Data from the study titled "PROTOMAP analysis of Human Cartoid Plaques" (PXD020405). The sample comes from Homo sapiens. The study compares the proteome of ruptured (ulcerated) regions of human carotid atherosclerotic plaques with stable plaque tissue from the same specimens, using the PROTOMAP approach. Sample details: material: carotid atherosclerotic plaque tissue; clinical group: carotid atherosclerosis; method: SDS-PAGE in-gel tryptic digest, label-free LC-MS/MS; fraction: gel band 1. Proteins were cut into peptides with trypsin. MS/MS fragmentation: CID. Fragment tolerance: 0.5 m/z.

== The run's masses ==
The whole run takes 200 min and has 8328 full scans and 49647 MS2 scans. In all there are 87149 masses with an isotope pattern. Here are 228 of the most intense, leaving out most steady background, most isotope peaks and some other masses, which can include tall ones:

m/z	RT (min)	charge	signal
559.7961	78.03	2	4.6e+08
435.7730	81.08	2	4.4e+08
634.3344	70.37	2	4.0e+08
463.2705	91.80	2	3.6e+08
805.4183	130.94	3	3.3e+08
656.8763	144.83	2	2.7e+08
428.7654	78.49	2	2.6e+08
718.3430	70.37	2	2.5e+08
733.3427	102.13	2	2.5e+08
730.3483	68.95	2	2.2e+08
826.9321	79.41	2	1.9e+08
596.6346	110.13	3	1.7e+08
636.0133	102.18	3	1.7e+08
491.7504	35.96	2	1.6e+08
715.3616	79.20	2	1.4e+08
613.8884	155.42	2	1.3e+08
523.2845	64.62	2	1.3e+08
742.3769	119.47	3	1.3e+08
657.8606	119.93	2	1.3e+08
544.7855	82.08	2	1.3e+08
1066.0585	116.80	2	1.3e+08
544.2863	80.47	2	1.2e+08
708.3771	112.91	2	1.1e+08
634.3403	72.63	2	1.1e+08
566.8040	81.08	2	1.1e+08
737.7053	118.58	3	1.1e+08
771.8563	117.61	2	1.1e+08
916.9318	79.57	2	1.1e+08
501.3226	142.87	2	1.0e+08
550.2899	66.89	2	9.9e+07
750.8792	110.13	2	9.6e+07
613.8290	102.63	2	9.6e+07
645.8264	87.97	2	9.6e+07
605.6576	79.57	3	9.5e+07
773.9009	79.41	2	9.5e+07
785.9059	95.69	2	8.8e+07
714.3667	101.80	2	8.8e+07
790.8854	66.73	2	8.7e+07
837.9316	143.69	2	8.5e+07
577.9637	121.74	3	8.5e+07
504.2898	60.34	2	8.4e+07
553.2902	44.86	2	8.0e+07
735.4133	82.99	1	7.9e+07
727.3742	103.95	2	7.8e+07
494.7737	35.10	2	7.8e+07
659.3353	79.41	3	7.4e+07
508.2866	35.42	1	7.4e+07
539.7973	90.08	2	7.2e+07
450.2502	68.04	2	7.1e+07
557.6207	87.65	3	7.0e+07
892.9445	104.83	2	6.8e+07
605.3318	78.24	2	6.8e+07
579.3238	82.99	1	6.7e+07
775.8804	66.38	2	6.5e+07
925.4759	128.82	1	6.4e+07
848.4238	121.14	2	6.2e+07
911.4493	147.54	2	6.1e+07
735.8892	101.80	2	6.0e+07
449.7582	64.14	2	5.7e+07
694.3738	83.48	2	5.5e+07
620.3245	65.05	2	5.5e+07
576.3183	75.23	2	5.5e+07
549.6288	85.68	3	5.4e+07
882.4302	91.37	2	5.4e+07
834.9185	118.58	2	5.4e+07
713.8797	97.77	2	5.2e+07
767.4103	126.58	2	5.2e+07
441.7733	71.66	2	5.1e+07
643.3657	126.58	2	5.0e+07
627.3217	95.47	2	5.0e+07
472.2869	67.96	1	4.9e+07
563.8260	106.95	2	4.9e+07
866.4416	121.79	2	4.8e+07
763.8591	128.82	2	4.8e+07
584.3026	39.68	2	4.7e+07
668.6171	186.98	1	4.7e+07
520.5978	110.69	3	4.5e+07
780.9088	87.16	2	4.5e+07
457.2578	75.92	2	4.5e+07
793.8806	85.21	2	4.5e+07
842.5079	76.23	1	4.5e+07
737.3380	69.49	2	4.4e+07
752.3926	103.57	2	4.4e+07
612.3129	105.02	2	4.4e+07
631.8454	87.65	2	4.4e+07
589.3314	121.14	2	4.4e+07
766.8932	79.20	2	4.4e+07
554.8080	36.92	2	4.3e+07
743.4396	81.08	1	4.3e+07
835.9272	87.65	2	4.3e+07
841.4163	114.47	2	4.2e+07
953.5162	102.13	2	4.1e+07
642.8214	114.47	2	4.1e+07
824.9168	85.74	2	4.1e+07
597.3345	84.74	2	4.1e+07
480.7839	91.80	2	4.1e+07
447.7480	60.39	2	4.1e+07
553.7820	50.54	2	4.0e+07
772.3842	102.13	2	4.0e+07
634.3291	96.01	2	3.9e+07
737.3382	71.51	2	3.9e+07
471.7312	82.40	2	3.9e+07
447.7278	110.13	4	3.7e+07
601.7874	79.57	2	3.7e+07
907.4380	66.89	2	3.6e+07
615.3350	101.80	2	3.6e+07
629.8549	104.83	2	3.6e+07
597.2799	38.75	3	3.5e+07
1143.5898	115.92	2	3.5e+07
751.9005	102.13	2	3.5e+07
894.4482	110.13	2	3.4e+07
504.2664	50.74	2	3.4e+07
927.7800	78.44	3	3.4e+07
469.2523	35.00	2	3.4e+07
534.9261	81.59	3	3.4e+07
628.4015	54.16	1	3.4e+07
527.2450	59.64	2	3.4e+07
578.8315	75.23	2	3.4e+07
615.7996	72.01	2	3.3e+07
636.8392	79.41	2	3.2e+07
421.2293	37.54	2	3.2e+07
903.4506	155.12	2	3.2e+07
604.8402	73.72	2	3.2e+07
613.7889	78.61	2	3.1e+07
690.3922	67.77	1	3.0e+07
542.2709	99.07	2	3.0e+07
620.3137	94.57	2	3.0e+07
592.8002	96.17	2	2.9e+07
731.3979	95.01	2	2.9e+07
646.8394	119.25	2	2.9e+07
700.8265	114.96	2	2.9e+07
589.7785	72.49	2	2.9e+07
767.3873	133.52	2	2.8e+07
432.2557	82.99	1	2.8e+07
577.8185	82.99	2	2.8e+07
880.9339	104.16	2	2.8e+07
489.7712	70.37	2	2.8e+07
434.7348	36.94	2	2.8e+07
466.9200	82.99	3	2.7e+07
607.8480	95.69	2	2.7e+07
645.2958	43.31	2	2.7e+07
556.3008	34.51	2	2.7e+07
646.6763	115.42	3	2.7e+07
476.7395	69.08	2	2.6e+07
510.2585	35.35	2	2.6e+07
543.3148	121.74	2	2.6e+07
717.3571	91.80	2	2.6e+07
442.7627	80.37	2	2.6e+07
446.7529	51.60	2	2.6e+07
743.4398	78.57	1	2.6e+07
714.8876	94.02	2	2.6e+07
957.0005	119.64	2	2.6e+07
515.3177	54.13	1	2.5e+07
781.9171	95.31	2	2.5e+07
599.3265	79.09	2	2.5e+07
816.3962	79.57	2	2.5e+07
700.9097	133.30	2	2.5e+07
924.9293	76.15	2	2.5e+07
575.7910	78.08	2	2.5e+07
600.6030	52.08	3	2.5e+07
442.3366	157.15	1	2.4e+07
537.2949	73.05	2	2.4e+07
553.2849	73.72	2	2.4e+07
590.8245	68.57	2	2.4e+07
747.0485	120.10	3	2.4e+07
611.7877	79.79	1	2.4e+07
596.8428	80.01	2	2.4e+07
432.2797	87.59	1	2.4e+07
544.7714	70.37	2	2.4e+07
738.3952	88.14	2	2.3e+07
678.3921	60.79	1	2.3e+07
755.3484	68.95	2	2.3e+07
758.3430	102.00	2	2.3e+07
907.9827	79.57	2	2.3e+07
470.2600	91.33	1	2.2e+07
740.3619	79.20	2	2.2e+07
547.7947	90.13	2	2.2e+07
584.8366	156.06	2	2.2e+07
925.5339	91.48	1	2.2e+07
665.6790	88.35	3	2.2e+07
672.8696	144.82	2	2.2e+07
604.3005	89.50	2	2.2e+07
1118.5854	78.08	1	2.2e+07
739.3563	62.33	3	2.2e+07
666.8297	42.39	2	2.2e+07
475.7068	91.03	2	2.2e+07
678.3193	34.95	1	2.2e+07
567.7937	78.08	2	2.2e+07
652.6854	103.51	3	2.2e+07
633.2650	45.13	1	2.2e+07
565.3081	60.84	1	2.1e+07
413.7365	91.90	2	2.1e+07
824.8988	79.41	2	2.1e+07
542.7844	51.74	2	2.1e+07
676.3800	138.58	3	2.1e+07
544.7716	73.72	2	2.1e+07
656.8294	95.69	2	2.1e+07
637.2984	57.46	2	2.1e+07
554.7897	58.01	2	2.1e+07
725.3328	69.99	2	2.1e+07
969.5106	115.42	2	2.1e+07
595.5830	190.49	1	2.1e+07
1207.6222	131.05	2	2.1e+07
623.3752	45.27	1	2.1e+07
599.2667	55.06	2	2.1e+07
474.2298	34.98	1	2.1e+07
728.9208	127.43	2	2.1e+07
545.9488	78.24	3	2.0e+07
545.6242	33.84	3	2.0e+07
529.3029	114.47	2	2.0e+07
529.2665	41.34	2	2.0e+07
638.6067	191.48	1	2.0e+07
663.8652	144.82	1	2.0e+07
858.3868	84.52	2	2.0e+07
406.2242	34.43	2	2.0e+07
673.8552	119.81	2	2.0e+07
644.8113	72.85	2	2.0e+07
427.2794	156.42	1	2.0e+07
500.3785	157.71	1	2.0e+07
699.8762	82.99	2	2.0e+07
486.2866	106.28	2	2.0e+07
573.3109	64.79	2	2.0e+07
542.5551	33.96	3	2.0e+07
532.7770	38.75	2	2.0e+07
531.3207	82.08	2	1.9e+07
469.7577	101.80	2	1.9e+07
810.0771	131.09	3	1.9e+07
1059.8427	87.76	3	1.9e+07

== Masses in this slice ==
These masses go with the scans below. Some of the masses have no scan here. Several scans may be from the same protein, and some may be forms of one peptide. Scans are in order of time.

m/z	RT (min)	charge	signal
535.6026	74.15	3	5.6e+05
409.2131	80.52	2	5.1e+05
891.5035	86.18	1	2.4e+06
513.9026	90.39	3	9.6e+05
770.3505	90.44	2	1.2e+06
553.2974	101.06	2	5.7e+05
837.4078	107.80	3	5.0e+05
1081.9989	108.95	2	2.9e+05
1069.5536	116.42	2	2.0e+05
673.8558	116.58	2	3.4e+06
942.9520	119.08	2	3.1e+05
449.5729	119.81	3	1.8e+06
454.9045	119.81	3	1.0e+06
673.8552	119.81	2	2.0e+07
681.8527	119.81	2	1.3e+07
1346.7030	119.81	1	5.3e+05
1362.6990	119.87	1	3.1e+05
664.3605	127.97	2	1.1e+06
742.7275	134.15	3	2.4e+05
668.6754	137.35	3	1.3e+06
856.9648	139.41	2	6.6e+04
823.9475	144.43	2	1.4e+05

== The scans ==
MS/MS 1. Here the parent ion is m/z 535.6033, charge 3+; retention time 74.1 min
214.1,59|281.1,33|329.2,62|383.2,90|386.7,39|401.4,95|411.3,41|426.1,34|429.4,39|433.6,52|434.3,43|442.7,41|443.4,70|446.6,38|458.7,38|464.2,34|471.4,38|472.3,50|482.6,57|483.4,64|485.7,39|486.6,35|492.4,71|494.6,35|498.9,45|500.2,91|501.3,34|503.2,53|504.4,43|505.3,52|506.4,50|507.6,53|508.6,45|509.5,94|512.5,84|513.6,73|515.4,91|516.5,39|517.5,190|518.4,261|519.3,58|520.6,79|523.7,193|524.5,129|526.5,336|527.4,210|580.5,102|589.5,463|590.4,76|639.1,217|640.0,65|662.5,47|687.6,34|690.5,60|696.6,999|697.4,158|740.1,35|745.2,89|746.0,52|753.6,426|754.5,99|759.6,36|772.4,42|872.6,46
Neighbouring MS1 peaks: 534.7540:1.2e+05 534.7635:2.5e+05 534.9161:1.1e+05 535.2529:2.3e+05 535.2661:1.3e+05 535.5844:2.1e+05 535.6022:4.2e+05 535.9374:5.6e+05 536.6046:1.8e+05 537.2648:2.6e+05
Shortlist: {"VNDVC[+57.0215]TN[+0.9840]GQDLIKK": 0.90, "VNDVC[+57.0215]TNGQ[+0.9840]DLIKK": 0.05}
Protein: Spectrin alpha chain, non-erythrocytic 1 (SPTAN1, Q13813)
Peak assignments (best match):
* 214.1 = b2
* 329.2 = b3
* 401.4 = y7 2+
* 509.5 = y9 2+
* 580.5 = y10-H2O 2+
* 589.5 = y10 2+
* 639.1 = y11 2+
* 696.6 = y12 2+
* 753.6 = y13 2+

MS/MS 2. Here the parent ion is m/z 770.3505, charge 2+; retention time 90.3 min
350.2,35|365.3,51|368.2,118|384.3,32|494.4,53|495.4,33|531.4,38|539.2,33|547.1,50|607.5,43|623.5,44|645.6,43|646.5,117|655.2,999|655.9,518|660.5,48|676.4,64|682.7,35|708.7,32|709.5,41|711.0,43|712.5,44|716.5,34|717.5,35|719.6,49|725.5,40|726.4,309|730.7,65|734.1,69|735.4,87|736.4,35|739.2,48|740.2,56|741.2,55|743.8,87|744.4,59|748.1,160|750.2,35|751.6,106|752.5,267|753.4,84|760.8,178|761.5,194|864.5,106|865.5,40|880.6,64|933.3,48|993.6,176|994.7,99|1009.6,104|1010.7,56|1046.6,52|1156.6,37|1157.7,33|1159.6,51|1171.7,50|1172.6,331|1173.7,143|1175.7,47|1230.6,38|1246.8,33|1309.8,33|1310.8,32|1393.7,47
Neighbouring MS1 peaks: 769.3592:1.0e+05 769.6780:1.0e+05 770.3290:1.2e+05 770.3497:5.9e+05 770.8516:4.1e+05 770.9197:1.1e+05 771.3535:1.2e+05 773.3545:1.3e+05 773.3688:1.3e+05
Shortlist: {"TEH[+15.9949]YEEQIEAFK": 0.40}
Protein: Complement component C9 (C9, P02748), if the peptide is right
Peak assignments:
* 365.3 = y3
* 368.2 = y6 2+
* 384.3 = b3
* 494.4 = y4
* 547.1 = b4
* 607.5 = y5
* 646.5 = y10-H2O 2+
* 655.2 = y10 2+
* 676.4 = b5
* 717.5 = y6-H2O
* 735.4 = y6
* 736.4 = y6 iso1
* 761.5 = precursor-H2O 2+
* 864.5 = y7
* 865.5 = y7 iso1
* 933.3 = b7
* 993.6 = y8
* 994.7 = y8 iso1
* 1046.6 = b8
* 1156.6 = y9
* 1157.7 = y9 iso1
* 1175.7 = b9
* 1246.8 = b10
* 1309.8 = y10
* 1310.8 = y10 iso1
* 1393.7 = b11

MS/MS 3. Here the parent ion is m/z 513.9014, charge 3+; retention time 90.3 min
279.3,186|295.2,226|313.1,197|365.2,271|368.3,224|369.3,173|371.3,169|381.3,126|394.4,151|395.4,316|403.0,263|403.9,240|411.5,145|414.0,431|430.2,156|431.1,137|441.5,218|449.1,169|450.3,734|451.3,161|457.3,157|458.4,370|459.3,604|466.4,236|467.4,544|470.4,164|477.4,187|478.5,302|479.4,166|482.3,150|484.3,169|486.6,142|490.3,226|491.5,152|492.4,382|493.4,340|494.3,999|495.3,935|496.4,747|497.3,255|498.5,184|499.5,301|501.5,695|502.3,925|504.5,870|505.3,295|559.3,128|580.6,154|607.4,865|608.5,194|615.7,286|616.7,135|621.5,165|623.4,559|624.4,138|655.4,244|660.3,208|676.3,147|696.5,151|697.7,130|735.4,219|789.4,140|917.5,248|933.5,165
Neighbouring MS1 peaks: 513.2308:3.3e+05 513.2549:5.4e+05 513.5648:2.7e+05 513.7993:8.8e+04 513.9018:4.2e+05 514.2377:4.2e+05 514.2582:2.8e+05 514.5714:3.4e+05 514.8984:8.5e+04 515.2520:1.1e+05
Shortlist: {"TEH[+15.9949]YEEQIEAFK": 0.65}
Protein: Complement component C9 (C9, P02748), if the peptide is right
Peak assignments:
* 365.2 = y3
* 368.3 = y6 2+
* 467.4 = b7 2+
* 494.3 = y4
* 607.4 = y5
* 608.5 = y5 iso1
* 655.4 = y10 2+
* 676.3 = b5
* 735.4 = y6
* 933.5 = b7

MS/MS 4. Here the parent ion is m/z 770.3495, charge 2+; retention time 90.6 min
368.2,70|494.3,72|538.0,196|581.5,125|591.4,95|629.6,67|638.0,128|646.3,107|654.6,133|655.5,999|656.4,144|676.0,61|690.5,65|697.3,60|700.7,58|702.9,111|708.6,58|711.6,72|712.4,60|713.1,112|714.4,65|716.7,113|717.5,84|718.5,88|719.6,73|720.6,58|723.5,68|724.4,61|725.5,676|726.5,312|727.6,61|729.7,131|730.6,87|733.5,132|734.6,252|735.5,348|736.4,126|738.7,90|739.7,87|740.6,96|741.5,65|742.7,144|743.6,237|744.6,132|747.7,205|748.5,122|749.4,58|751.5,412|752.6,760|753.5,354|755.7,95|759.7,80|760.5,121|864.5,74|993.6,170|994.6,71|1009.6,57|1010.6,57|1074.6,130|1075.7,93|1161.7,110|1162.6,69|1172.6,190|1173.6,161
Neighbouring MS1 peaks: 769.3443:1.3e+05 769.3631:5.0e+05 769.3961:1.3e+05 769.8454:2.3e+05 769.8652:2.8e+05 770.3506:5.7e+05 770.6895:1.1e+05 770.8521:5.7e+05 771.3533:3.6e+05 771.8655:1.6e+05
Shortlist: no reliable match

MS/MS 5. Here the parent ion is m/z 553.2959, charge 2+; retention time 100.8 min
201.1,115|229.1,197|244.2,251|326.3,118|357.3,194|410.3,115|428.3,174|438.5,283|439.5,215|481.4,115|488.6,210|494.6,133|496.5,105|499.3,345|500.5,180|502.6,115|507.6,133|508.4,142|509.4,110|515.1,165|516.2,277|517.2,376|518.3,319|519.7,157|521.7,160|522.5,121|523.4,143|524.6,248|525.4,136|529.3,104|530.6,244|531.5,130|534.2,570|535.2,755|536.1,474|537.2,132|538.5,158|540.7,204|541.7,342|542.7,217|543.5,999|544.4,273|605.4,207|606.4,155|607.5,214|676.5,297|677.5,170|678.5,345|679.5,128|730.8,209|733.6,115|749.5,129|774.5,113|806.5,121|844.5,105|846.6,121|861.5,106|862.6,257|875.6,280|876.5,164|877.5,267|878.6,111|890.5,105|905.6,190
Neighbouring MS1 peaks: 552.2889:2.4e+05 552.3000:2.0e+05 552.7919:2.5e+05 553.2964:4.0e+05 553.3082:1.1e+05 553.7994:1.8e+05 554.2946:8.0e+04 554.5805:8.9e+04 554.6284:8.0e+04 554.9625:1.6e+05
Shortlist: no confident match

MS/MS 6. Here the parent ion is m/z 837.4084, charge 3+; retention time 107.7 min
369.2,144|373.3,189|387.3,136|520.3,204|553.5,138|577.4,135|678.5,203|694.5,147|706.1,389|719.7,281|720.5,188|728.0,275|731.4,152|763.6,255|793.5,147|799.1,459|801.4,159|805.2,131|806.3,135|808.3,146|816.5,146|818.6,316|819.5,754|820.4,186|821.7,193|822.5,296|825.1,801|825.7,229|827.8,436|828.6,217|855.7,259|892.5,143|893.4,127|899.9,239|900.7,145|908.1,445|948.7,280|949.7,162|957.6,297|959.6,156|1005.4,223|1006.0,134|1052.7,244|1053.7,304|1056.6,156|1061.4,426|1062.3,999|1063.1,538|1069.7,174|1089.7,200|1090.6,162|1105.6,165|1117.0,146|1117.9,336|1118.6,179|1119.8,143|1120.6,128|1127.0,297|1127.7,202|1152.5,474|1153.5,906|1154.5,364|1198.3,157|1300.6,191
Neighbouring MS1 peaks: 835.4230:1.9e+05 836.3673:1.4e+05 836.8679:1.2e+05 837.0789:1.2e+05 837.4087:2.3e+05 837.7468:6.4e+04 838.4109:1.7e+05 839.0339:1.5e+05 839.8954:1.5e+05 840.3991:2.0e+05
Shortlist: no reliable match

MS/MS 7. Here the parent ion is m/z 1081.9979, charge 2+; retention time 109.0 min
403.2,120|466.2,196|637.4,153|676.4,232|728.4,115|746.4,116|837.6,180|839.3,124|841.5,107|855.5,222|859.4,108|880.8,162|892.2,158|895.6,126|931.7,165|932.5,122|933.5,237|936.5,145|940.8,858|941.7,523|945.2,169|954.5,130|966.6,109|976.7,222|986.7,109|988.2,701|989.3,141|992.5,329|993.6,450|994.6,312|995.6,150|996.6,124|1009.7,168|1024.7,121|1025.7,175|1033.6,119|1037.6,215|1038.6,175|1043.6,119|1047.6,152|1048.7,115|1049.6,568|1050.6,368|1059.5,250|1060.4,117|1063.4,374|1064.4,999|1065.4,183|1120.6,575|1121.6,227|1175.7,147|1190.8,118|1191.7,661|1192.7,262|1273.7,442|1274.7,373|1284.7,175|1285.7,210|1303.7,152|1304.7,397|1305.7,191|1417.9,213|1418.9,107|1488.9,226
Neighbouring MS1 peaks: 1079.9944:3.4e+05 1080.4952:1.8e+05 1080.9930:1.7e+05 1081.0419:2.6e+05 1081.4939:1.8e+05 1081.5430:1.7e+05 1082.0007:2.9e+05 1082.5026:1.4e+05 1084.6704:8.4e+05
Shortlist: {"SADESGQALLAAGH[+15.9949]YASDEVR": 0.70}
Protein: Spectrin alpha chain, non-erythrocytic 1 (SPTAN1, Q13813), if the peptide is right
Peak assignments:
* 403.2 = b4 or y3
* 676.4 = y6
* 728.4 = b8-H2O
* 746.4 = b8
* 837.6 = y16 2+
* 839.3 = y7
* 841.5 = b9-H2O
* 859.4 = b9
* 954.5 = b10-H2O
* 992.5 = y8
* 1043.6 = b11
* 1049.6 = y9
* 1050.6 = y9 iso1
* 1120.6 = y10
* 1121.6 = y10 iso1
* 1191.7 = y11
* 1192.7 = y11 iso1
* 1304.7 = y12
* 1305.7 = y12 iso1
* 1417.9 = y13
* 1418.9 = y13 iso1
* 1488.9 = y14

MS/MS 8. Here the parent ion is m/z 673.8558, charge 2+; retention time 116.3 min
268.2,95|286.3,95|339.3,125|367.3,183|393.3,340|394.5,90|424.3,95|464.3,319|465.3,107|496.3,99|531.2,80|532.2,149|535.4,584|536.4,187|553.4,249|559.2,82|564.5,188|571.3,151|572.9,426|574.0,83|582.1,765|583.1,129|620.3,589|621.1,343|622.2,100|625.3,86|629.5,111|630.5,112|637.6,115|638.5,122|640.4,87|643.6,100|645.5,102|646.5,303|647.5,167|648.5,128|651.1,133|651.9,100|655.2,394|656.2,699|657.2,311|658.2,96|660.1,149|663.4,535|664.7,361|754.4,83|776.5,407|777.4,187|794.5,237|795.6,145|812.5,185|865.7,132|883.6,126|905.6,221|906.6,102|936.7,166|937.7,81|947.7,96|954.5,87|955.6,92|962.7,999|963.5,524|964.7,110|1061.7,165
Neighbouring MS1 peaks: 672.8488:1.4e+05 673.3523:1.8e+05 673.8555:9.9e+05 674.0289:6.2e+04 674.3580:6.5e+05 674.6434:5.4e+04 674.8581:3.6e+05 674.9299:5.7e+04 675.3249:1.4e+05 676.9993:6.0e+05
Shortlist: {"ERREIQAWMK": 0.95}
Protein: Ciliogenesis and planar polarity effector 1 (CPLANE1, Q9H799)
Peak assignments:
* 268.2 = b2-H2O
* 286.3 = b2
* 424.3 = b3-H2O
* 464.3 = y3
* 465.3 = y3 iso1
* 531.2 = y8 2+
* 535.4 = y4
* 536.4 = y4 iso1
* 553.4 = b4-H2O
* 571.3 = b4
* 663.4 = y5
* 776.5 = y6
* 777.4 = y6 iso1
* 794.5 = b6-H2O
* 795.6 = b6-H2O iso1
* 812.5 = b6
* 883.6 = b7
* 905.6 = y7
* 906.6 = y7 iso1
* 1061.7 = y8

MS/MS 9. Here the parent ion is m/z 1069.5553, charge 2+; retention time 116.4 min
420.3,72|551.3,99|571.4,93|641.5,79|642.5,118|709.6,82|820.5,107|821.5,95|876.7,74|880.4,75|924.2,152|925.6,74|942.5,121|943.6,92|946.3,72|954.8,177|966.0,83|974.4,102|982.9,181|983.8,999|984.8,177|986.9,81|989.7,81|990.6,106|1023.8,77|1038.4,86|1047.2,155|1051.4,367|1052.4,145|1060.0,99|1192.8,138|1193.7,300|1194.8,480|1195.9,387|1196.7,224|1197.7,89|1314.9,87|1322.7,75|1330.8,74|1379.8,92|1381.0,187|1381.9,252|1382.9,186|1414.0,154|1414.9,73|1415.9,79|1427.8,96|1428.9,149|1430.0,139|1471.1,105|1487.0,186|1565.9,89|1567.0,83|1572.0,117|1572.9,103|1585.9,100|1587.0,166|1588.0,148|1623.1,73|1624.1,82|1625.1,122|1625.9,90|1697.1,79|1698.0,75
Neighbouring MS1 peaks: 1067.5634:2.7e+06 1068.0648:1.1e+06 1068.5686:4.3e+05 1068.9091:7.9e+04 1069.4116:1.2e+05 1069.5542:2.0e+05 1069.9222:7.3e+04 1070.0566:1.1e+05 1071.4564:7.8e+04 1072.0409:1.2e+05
Shortlist: {"ASAHAITGPP[+15.9949]TELITSEVTAR": 0.25, "ASAHAITGP[+15.9949]PTELITSEVTAR": 0.15}
Protein: Collagen alpha-1(XIV) chain (COL14A1, Q05707), if the peptide is right
Peak assignments (best match):
* 420.3 = b5-H2O
* 551.3 = b6
* 709.6 = b8
* 876.7 = y8
* 946.3 = y18-H2O 2+
* 982.9 = b20 2+
* 989.7 = y9
* 1314.9 = y12-H2O
* 1487.0 = y14

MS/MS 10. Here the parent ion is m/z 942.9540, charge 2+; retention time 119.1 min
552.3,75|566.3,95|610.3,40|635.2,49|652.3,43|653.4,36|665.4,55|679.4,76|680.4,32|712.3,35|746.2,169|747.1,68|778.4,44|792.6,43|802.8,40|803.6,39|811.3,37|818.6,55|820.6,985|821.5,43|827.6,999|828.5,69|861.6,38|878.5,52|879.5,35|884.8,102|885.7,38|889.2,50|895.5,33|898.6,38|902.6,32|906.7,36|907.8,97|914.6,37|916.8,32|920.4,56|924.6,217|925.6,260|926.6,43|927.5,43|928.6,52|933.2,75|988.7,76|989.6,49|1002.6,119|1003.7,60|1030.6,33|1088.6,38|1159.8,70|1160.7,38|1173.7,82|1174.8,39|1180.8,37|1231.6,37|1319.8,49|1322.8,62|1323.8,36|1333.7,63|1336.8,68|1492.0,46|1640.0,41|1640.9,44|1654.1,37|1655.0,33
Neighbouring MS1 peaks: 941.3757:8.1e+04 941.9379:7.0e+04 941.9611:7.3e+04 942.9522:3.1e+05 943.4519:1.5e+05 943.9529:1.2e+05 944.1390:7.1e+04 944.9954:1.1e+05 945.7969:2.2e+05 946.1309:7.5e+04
Shortlist: {"C[+57.0215]APGYYGNPLLIGSTC[+71.0371]K": 0.45}
Protein: Laminin subunit alpha-4 (LAMA4, Q16363), if the peptide is right
Peak assignments:
* 566.3 = y5
* 679.4 = y6
* 680.4 = y6 iso1
* 712.3 = b6
* 792.6 = y7
* 827.6 = y15 2+
* 1002.6 = y9
* 1003.7 = y9 iso1
* 1173.7 = y11
* 1174.8 = y11 iso1
* 1336.8 = y12

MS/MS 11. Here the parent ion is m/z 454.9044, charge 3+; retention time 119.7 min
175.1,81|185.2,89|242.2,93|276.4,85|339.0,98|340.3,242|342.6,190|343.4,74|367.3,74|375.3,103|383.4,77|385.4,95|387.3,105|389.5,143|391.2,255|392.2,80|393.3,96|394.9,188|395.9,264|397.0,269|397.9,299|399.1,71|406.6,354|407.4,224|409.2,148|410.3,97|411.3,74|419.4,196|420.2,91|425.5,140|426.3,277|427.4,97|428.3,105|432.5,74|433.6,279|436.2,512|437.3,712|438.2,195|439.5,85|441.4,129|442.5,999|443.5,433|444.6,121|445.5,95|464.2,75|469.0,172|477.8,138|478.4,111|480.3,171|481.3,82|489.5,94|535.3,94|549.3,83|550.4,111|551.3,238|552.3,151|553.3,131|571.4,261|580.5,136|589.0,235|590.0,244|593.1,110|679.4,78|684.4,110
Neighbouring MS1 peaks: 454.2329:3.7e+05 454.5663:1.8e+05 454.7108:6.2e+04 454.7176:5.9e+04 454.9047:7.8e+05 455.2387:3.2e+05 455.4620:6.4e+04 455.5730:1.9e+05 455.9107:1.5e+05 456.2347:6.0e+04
Compared with scan 8, this peptide measures about 15.99 Da heavier. Recurring here: that scan's b4. Moved by the same mass: that scan's y3 to 480.3, y4 to 551.3, y5 to 679.4.
Shortlist: {"ERREIQAWM[+15.9949]K": 0.85}
Protein: Ciliogenesis and planar polarity effector 1 (CPLANE1, Q9H799)
Peak assignments:
* 340.3 = y5 2+
* 397.0 = y6 2+
* 406.6 = b9 3+ or b6 2+
* 442.5 = b7 2+
* 480.3 = y3
* 551.3 = y4
* 571.4 = b4
* 679.4 = y5
* 684.4 = b5

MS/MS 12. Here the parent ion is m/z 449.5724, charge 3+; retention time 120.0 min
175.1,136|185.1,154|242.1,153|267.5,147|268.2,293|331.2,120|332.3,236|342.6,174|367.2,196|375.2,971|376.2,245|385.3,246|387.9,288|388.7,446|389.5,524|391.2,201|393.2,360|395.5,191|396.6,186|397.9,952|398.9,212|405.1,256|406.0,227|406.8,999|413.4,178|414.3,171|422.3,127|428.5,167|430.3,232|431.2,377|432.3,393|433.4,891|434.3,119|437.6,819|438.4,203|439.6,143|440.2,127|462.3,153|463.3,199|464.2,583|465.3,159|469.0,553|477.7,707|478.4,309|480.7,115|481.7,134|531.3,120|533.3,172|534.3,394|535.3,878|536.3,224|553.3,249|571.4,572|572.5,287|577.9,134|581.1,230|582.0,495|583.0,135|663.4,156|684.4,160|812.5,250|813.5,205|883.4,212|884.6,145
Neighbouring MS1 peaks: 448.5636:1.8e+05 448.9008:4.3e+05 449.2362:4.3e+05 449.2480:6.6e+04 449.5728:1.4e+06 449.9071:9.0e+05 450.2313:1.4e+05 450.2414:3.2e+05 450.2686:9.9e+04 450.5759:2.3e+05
The same neutral mass as scan 8, in a different charge state, but 4 min later. Recurring here: scan 8's b4, b6, b7, y3, y4, y5 and y8 2+.
Shortlist: {"ERREIQAWMK": 0.90}
Protein: Ciliogenesis and planar polarity effector 1 (CPLANE1, Q9H799)
Peak assignments:
* 268.2 = b2-H2O or y4 2+
* 332.3 = y5 2+
* 342.6 = b5 2+
* 388.7 = y6 2+
* 406.8 = b6 2+ or y9 3+
* 464.2 = y3
* 465.3 = y3 iso1
* 531.3 = y8 2+
* 535.3 = y4
* 536.3 = y4 iso1
* 553.3 = b4-H2O
* 571.4 = b4
* 572.5 = b4 iso1
* 663.4 = y5
* 684.4 = b5
* 812.5 = b6
* 883.4 = b7
* 884.6 = b7 iso1

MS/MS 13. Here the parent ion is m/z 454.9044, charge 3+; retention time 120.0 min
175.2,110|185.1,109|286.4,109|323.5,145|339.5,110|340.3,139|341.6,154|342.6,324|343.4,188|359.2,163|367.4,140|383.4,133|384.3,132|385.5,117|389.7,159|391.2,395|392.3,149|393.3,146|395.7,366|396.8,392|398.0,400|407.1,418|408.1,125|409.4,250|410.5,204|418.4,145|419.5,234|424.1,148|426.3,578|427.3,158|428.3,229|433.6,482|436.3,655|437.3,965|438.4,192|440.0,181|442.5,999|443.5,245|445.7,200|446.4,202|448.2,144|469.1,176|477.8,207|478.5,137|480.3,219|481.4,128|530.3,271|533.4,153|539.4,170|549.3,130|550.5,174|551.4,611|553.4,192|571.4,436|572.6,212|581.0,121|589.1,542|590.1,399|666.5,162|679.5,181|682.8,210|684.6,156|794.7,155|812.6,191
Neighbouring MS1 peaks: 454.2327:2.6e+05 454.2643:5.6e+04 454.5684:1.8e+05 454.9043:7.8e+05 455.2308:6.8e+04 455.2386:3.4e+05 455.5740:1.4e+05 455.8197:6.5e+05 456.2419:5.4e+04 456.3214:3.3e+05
The same precursor as scan 11 and at about the same time. The peaks in common include that scan's b4, b5, y3, y4, y5, y5 2+ and y6 2+.
Shortlist: {"ERREIQAWM[+15.9949]K": 0.75}
Protein: Ciliogenesis and planar polarity effector 1 (CPLANE1, Q9H799), if the peptide is right
Peak assignments:
* 286.4 = b4 2+ or b2
* 340.3 = y5 2+
* 342.6 = b5 2+
* 396.8 = y6 2+
* 398.0 = b6-H2O 2+
* 407.1 = b6 2+
* 433.6 = b7-H2O 2+
* 442.5 = b7 2+ or b3
* 480.3 = y3
* 533.4 = y4-H2O
* 539.4 = y8 2+
* 551.4 = y4
* 553.4 = b4-H2O
* 571.4 = b4
* 572.6 = b4 iso1
* 679.5 = y5
* 684.6 = b5
* 812.6 = b6

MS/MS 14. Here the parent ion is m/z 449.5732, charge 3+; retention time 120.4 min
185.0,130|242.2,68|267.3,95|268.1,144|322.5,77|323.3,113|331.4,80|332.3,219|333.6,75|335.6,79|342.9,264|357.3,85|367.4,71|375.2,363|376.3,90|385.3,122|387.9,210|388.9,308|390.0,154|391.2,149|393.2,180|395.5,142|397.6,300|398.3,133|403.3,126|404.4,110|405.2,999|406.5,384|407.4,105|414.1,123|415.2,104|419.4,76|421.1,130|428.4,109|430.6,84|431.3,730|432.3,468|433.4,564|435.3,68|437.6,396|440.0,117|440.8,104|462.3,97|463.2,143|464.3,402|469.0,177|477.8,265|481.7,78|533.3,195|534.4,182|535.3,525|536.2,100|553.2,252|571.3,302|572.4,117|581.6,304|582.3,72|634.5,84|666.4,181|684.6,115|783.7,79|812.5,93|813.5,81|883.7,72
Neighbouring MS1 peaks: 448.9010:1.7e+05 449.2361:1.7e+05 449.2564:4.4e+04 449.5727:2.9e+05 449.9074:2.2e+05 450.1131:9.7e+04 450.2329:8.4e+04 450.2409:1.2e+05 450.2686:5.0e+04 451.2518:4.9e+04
Same neutral mass as scan 8, in a different charge state, but 4 min later. Recurring here: scan 8's b4, b6, b7, y3 and y4.
Shortlist: {"ERREIQAWMK": 0.50}
Protein: Ciliogenesis and planar polarity effector 1 (CPLANE1, Q9H799), if the peptide is right
Peak assignments:
* 268.1 = b2-H2O or y4 2+
* 332.3 = y5 2+
* 333.6 = b5-H2O 2+
* 342.9 = b5 2+
* 388.9 = y6 2+
* 406.5 = b6 2+ or y9 3+
* 433.4 = b7-H2O 2+
* 464.3 = y3
* 535.3 = y4
* 536.2 = y4 iso1
* 553.2 = b4-H2O
* 571.3 = b4
* 572.4 = b4 iso1
* 666.4 = b5-H2O
* 684.6 = b5
* 812.5 = b6
* 883.7 = b7

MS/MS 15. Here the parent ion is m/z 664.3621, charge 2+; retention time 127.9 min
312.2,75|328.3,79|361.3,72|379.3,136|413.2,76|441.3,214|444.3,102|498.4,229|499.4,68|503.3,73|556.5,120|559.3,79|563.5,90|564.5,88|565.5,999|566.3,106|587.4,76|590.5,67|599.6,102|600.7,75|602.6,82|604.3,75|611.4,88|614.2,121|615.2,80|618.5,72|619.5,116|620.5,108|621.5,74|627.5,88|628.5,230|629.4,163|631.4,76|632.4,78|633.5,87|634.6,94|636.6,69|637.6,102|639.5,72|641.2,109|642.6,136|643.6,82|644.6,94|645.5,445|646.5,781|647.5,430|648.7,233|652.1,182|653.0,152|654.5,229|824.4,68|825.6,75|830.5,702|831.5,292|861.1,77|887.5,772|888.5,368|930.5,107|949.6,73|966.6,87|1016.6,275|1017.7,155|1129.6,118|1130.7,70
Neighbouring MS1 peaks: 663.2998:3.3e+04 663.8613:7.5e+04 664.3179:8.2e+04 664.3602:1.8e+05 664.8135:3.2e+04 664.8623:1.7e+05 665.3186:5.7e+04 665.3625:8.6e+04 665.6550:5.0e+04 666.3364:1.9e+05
Shortlist: {"VVLEGPAPWGFR": 0.99}
Protein: PDZ and LIM domain protein 7 (PDLIM7, Q9NR12)
Peak assignments:
* 312.2 = b3
* 361.3 = y3-H2O
* 379.3 = y3
* 413.2 = a4
* 441.3 = b4
* 444.3 = y8 2+
* 498.4 = b5
* 499.4 = b5 iso1
* 565.5 = y10 2+ or y4
* 830.5 = y7
* 831.5 = y7 iso1
* 887.5 = y8
* 888.5 = y8 iso1
* 949.6 = b9
* 1016.6 = y9
* 1017.7 = y9 iso1
* 1129.6 = y10
* 1130.7 = y10 iso1

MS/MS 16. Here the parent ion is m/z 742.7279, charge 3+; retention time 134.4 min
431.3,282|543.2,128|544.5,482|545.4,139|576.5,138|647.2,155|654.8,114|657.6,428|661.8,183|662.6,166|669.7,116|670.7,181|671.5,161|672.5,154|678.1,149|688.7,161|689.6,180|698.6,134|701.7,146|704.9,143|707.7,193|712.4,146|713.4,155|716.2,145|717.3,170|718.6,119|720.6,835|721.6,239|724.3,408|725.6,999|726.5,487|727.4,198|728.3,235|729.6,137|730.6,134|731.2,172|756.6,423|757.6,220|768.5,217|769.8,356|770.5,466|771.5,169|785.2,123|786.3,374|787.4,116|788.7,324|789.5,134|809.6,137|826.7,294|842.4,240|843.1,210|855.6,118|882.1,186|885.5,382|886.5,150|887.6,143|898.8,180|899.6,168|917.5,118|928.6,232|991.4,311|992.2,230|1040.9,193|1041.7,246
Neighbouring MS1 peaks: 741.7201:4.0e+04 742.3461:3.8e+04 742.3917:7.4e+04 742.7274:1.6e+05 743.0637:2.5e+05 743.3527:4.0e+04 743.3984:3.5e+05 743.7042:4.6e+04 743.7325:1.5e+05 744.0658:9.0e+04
Shortlist: {"LQSRTSIVQAAAGGVPGGGSNNGK": 0.25}
Protein: PDZ and LIM domain protein 7 (PDLIM7, Q9NR12), if the peptide is right
Peak assignments:
* 576.5 = y6
* 720.6 = b15 2+
* 786.3 = b7
* 788.7 = b17-H2O 2+
* 885.5 = b8

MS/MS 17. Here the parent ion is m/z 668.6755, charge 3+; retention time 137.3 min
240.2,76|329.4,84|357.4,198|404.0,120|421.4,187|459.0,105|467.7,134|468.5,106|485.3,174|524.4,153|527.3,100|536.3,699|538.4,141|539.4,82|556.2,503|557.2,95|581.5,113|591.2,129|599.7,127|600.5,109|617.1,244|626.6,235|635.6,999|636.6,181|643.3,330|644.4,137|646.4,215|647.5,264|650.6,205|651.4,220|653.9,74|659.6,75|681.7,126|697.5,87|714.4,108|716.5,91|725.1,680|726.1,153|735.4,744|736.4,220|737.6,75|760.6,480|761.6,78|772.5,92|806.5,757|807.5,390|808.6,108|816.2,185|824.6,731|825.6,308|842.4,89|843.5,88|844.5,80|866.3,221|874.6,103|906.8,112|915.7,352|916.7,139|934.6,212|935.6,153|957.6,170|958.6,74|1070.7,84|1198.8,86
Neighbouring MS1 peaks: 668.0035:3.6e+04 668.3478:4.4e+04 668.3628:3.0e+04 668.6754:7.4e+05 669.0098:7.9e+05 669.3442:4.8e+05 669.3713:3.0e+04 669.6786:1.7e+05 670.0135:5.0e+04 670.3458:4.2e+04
Shortlist: {"GSLVQASEANLQAAQDFVR": 0.99}
Protein: Inter-alpha-trypsin inhibitor heavy chain H1 (ITIH1, P19827)
Peak assignments:
* 240.2 = b3-H2O
* 357.4 = b4
* 404.0 = y7 2+
* 421.4 = y3
* 485.3 = b5
* 524.4 = y9 2+
* 536.3 = y4
* 538.4 = b6-H2O
* 556.2 = b6
* 557.2 = b6 iso1
* 581.5 = y10 2+
* 617.1 = y11 2+
* 635.6 = b13 2+
* 643.3 = b7
* 644.4 = b7 iso1
* 646.4 = y5-H2O
* 647.5 = y5-NH3
* 681.7 = y12 2+
* 725.1 = y13 2+
* 735.4 = y6
* 736.4 = y6 iso1
* 760.6 = y14 2+
* 772.5 = b8
* 806.5 = y7
* 807.5 = y7 iso1
* 824.6 = y15 2+
* 866.3 = b17 2+
* 915.7 = b18 2+
* 934.6 = y8
* 935.6 = y8 iso1
* 957.6 = b10
* 958.6 = b10 iso1
* 1070.7 = b11
* 1198.8 = b12

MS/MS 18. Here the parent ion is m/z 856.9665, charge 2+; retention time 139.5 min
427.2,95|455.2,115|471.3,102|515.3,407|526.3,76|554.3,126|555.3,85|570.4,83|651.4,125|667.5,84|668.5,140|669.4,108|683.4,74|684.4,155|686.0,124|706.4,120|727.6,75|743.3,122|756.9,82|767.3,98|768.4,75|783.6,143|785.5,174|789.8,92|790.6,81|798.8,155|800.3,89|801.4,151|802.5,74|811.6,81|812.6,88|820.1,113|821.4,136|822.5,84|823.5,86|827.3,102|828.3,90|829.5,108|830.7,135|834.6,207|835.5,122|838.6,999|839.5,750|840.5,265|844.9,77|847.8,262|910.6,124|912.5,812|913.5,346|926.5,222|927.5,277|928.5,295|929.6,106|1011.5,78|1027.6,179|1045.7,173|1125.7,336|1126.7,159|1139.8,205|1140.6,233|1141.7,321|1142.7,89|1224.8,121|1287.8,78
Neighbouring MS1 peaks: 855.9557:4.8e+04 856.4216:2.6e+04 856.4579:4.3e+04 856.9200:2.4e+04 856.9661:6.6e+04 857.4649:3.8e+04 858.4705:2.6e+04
Shortlist: no confident match

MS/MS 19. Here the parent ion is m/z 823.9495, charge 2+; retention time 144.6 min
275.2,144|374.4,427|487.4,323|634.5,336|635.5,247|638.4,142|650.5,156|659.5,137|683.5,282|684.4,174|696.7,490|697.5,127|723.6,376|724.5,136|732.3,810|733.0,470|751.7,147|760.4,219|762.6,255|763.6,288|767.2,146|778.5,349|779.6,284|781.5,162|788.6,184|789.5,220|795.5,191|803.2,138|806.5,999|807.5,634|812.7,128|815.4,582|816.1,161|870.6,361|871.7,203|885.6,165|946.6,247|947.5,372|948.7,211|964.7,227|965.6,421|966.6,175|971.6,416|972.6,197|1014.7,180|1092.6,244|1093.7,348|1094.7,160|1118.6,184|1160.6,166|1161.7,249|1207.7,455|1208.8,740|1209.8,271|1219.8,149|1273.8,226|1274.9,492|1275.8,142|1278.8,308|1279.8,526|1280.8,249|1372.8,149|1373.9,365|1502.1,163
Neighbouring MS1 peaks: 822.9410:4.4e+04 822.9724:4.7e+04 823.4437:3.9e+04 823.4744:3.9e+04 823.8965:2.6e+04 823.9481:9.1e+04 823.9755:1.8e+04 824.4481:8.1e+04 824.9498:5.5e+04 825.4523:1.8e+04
Shortlist: {"LAALADQW[+15.9949]QFLVQK": 0.90}
Protein: Spectrin alpha chain, non-erythrocytic 1 (SPTAN1, Q13813)
Peak assignments:
* 275.2 = y2
* 374.4 = y3
* 487.4 = y4
* 634.5 = y5
* 683.5 = b7
* 696.7 = y11 2+
* 732.3 = y12 2+
* 762.6 = y6
* 815.4 = precursor-H2O 2+
* 885.6 = b8
* 946.6 = y7-H2O
* 964.7 = y7
* 1092.6 = y8
* 1160.6 = b10
* 1207.7 = y9
* 1273.8 = b11
* 1278.8 = y10
* 1372.8 = b12

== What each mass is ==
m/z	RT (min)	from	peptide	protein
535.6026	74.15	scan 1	VNDVC[+57.0215]TN[+0.9840]GQDLIKK (site uncertain)	SPTAN1
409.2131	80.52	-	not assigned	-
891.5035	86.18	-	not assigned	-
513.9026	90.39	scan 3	TEH[+15.9949]YEEQIEAFK (uncertain)	C9, if the peptide is right
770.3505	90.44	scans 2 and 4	TEH[+15.9949]YEEQIEAFK (only a guess)	C9, if the peptide is right
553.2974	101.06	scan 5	not assigned	-
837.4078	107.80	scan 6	not assigned	-
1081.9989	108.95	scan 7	SADESGQALLAAGH[+15.9949]YASDEVR (uncertain)	SPTAN1, if the peptide is right
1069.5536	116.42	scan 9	ASAHAITGPP[+15.9949]TELITSEVTAR (only a guess)	COL14A1, if the peptide is right
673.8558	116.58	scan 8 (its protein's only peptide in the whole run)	ERREIQAWMK	CPLANE1 (rests on one peptide)
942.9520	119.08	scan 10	C[+57.0215]APGYYGNPLLIGSTC[+71.0371]K (only a guess)	LAMA4, if the peptide is right
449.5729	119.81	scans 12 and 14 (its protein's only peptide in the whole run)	ERREIQAWMK	CPLANE1 (rests on one peptide)
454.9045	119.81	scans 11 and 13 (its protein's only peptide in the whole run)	ERREIQAWM[+15.9949]K	CPLANE1 (rests on one peptide)
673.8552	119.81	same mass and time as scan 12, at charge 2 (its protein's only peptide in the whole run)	ERREIQAWMK	CPLANE1 (rests on one peptide)
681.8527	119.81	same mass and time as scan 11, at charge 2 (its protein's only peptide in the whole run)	ERREIQAWM[+15.9949]K	CPLANE1 (rests on one peptide)
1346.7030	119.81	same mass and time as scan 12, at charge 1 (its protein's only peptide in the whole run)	ERREIQAWMK	CPLANE1 (rests on one peptide)
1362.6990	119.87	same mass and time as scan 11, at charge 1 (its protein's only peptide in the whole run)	ERREIQAWM[+15.9949]K	CPLANE1 (rests on one peptide)
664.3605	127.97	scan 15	VVLEGPAPWGFR	PDLIM7
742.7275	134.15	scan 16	LQSRTSIVQAAAGGVPGGGSNNGK (only a guess)	PDLIM7, if the peptide is right
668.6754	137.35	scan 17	GSLVQASEANLQAAQDFVR	ITIH1
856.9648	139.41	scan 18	not assigned	-
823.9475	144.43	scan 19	LAALADQW[+15.9949]QFLVQK	SPTAN1

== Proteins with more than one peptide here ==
- Scans 1 and 19: 2 peptides of Spectrin alpha chain, non-erythrocytic 1 (SPTAN1, Q13813). These scans cover residues 1633-1646 and 1926-1939 of its 2472 residues. Scan 7 may belong here too.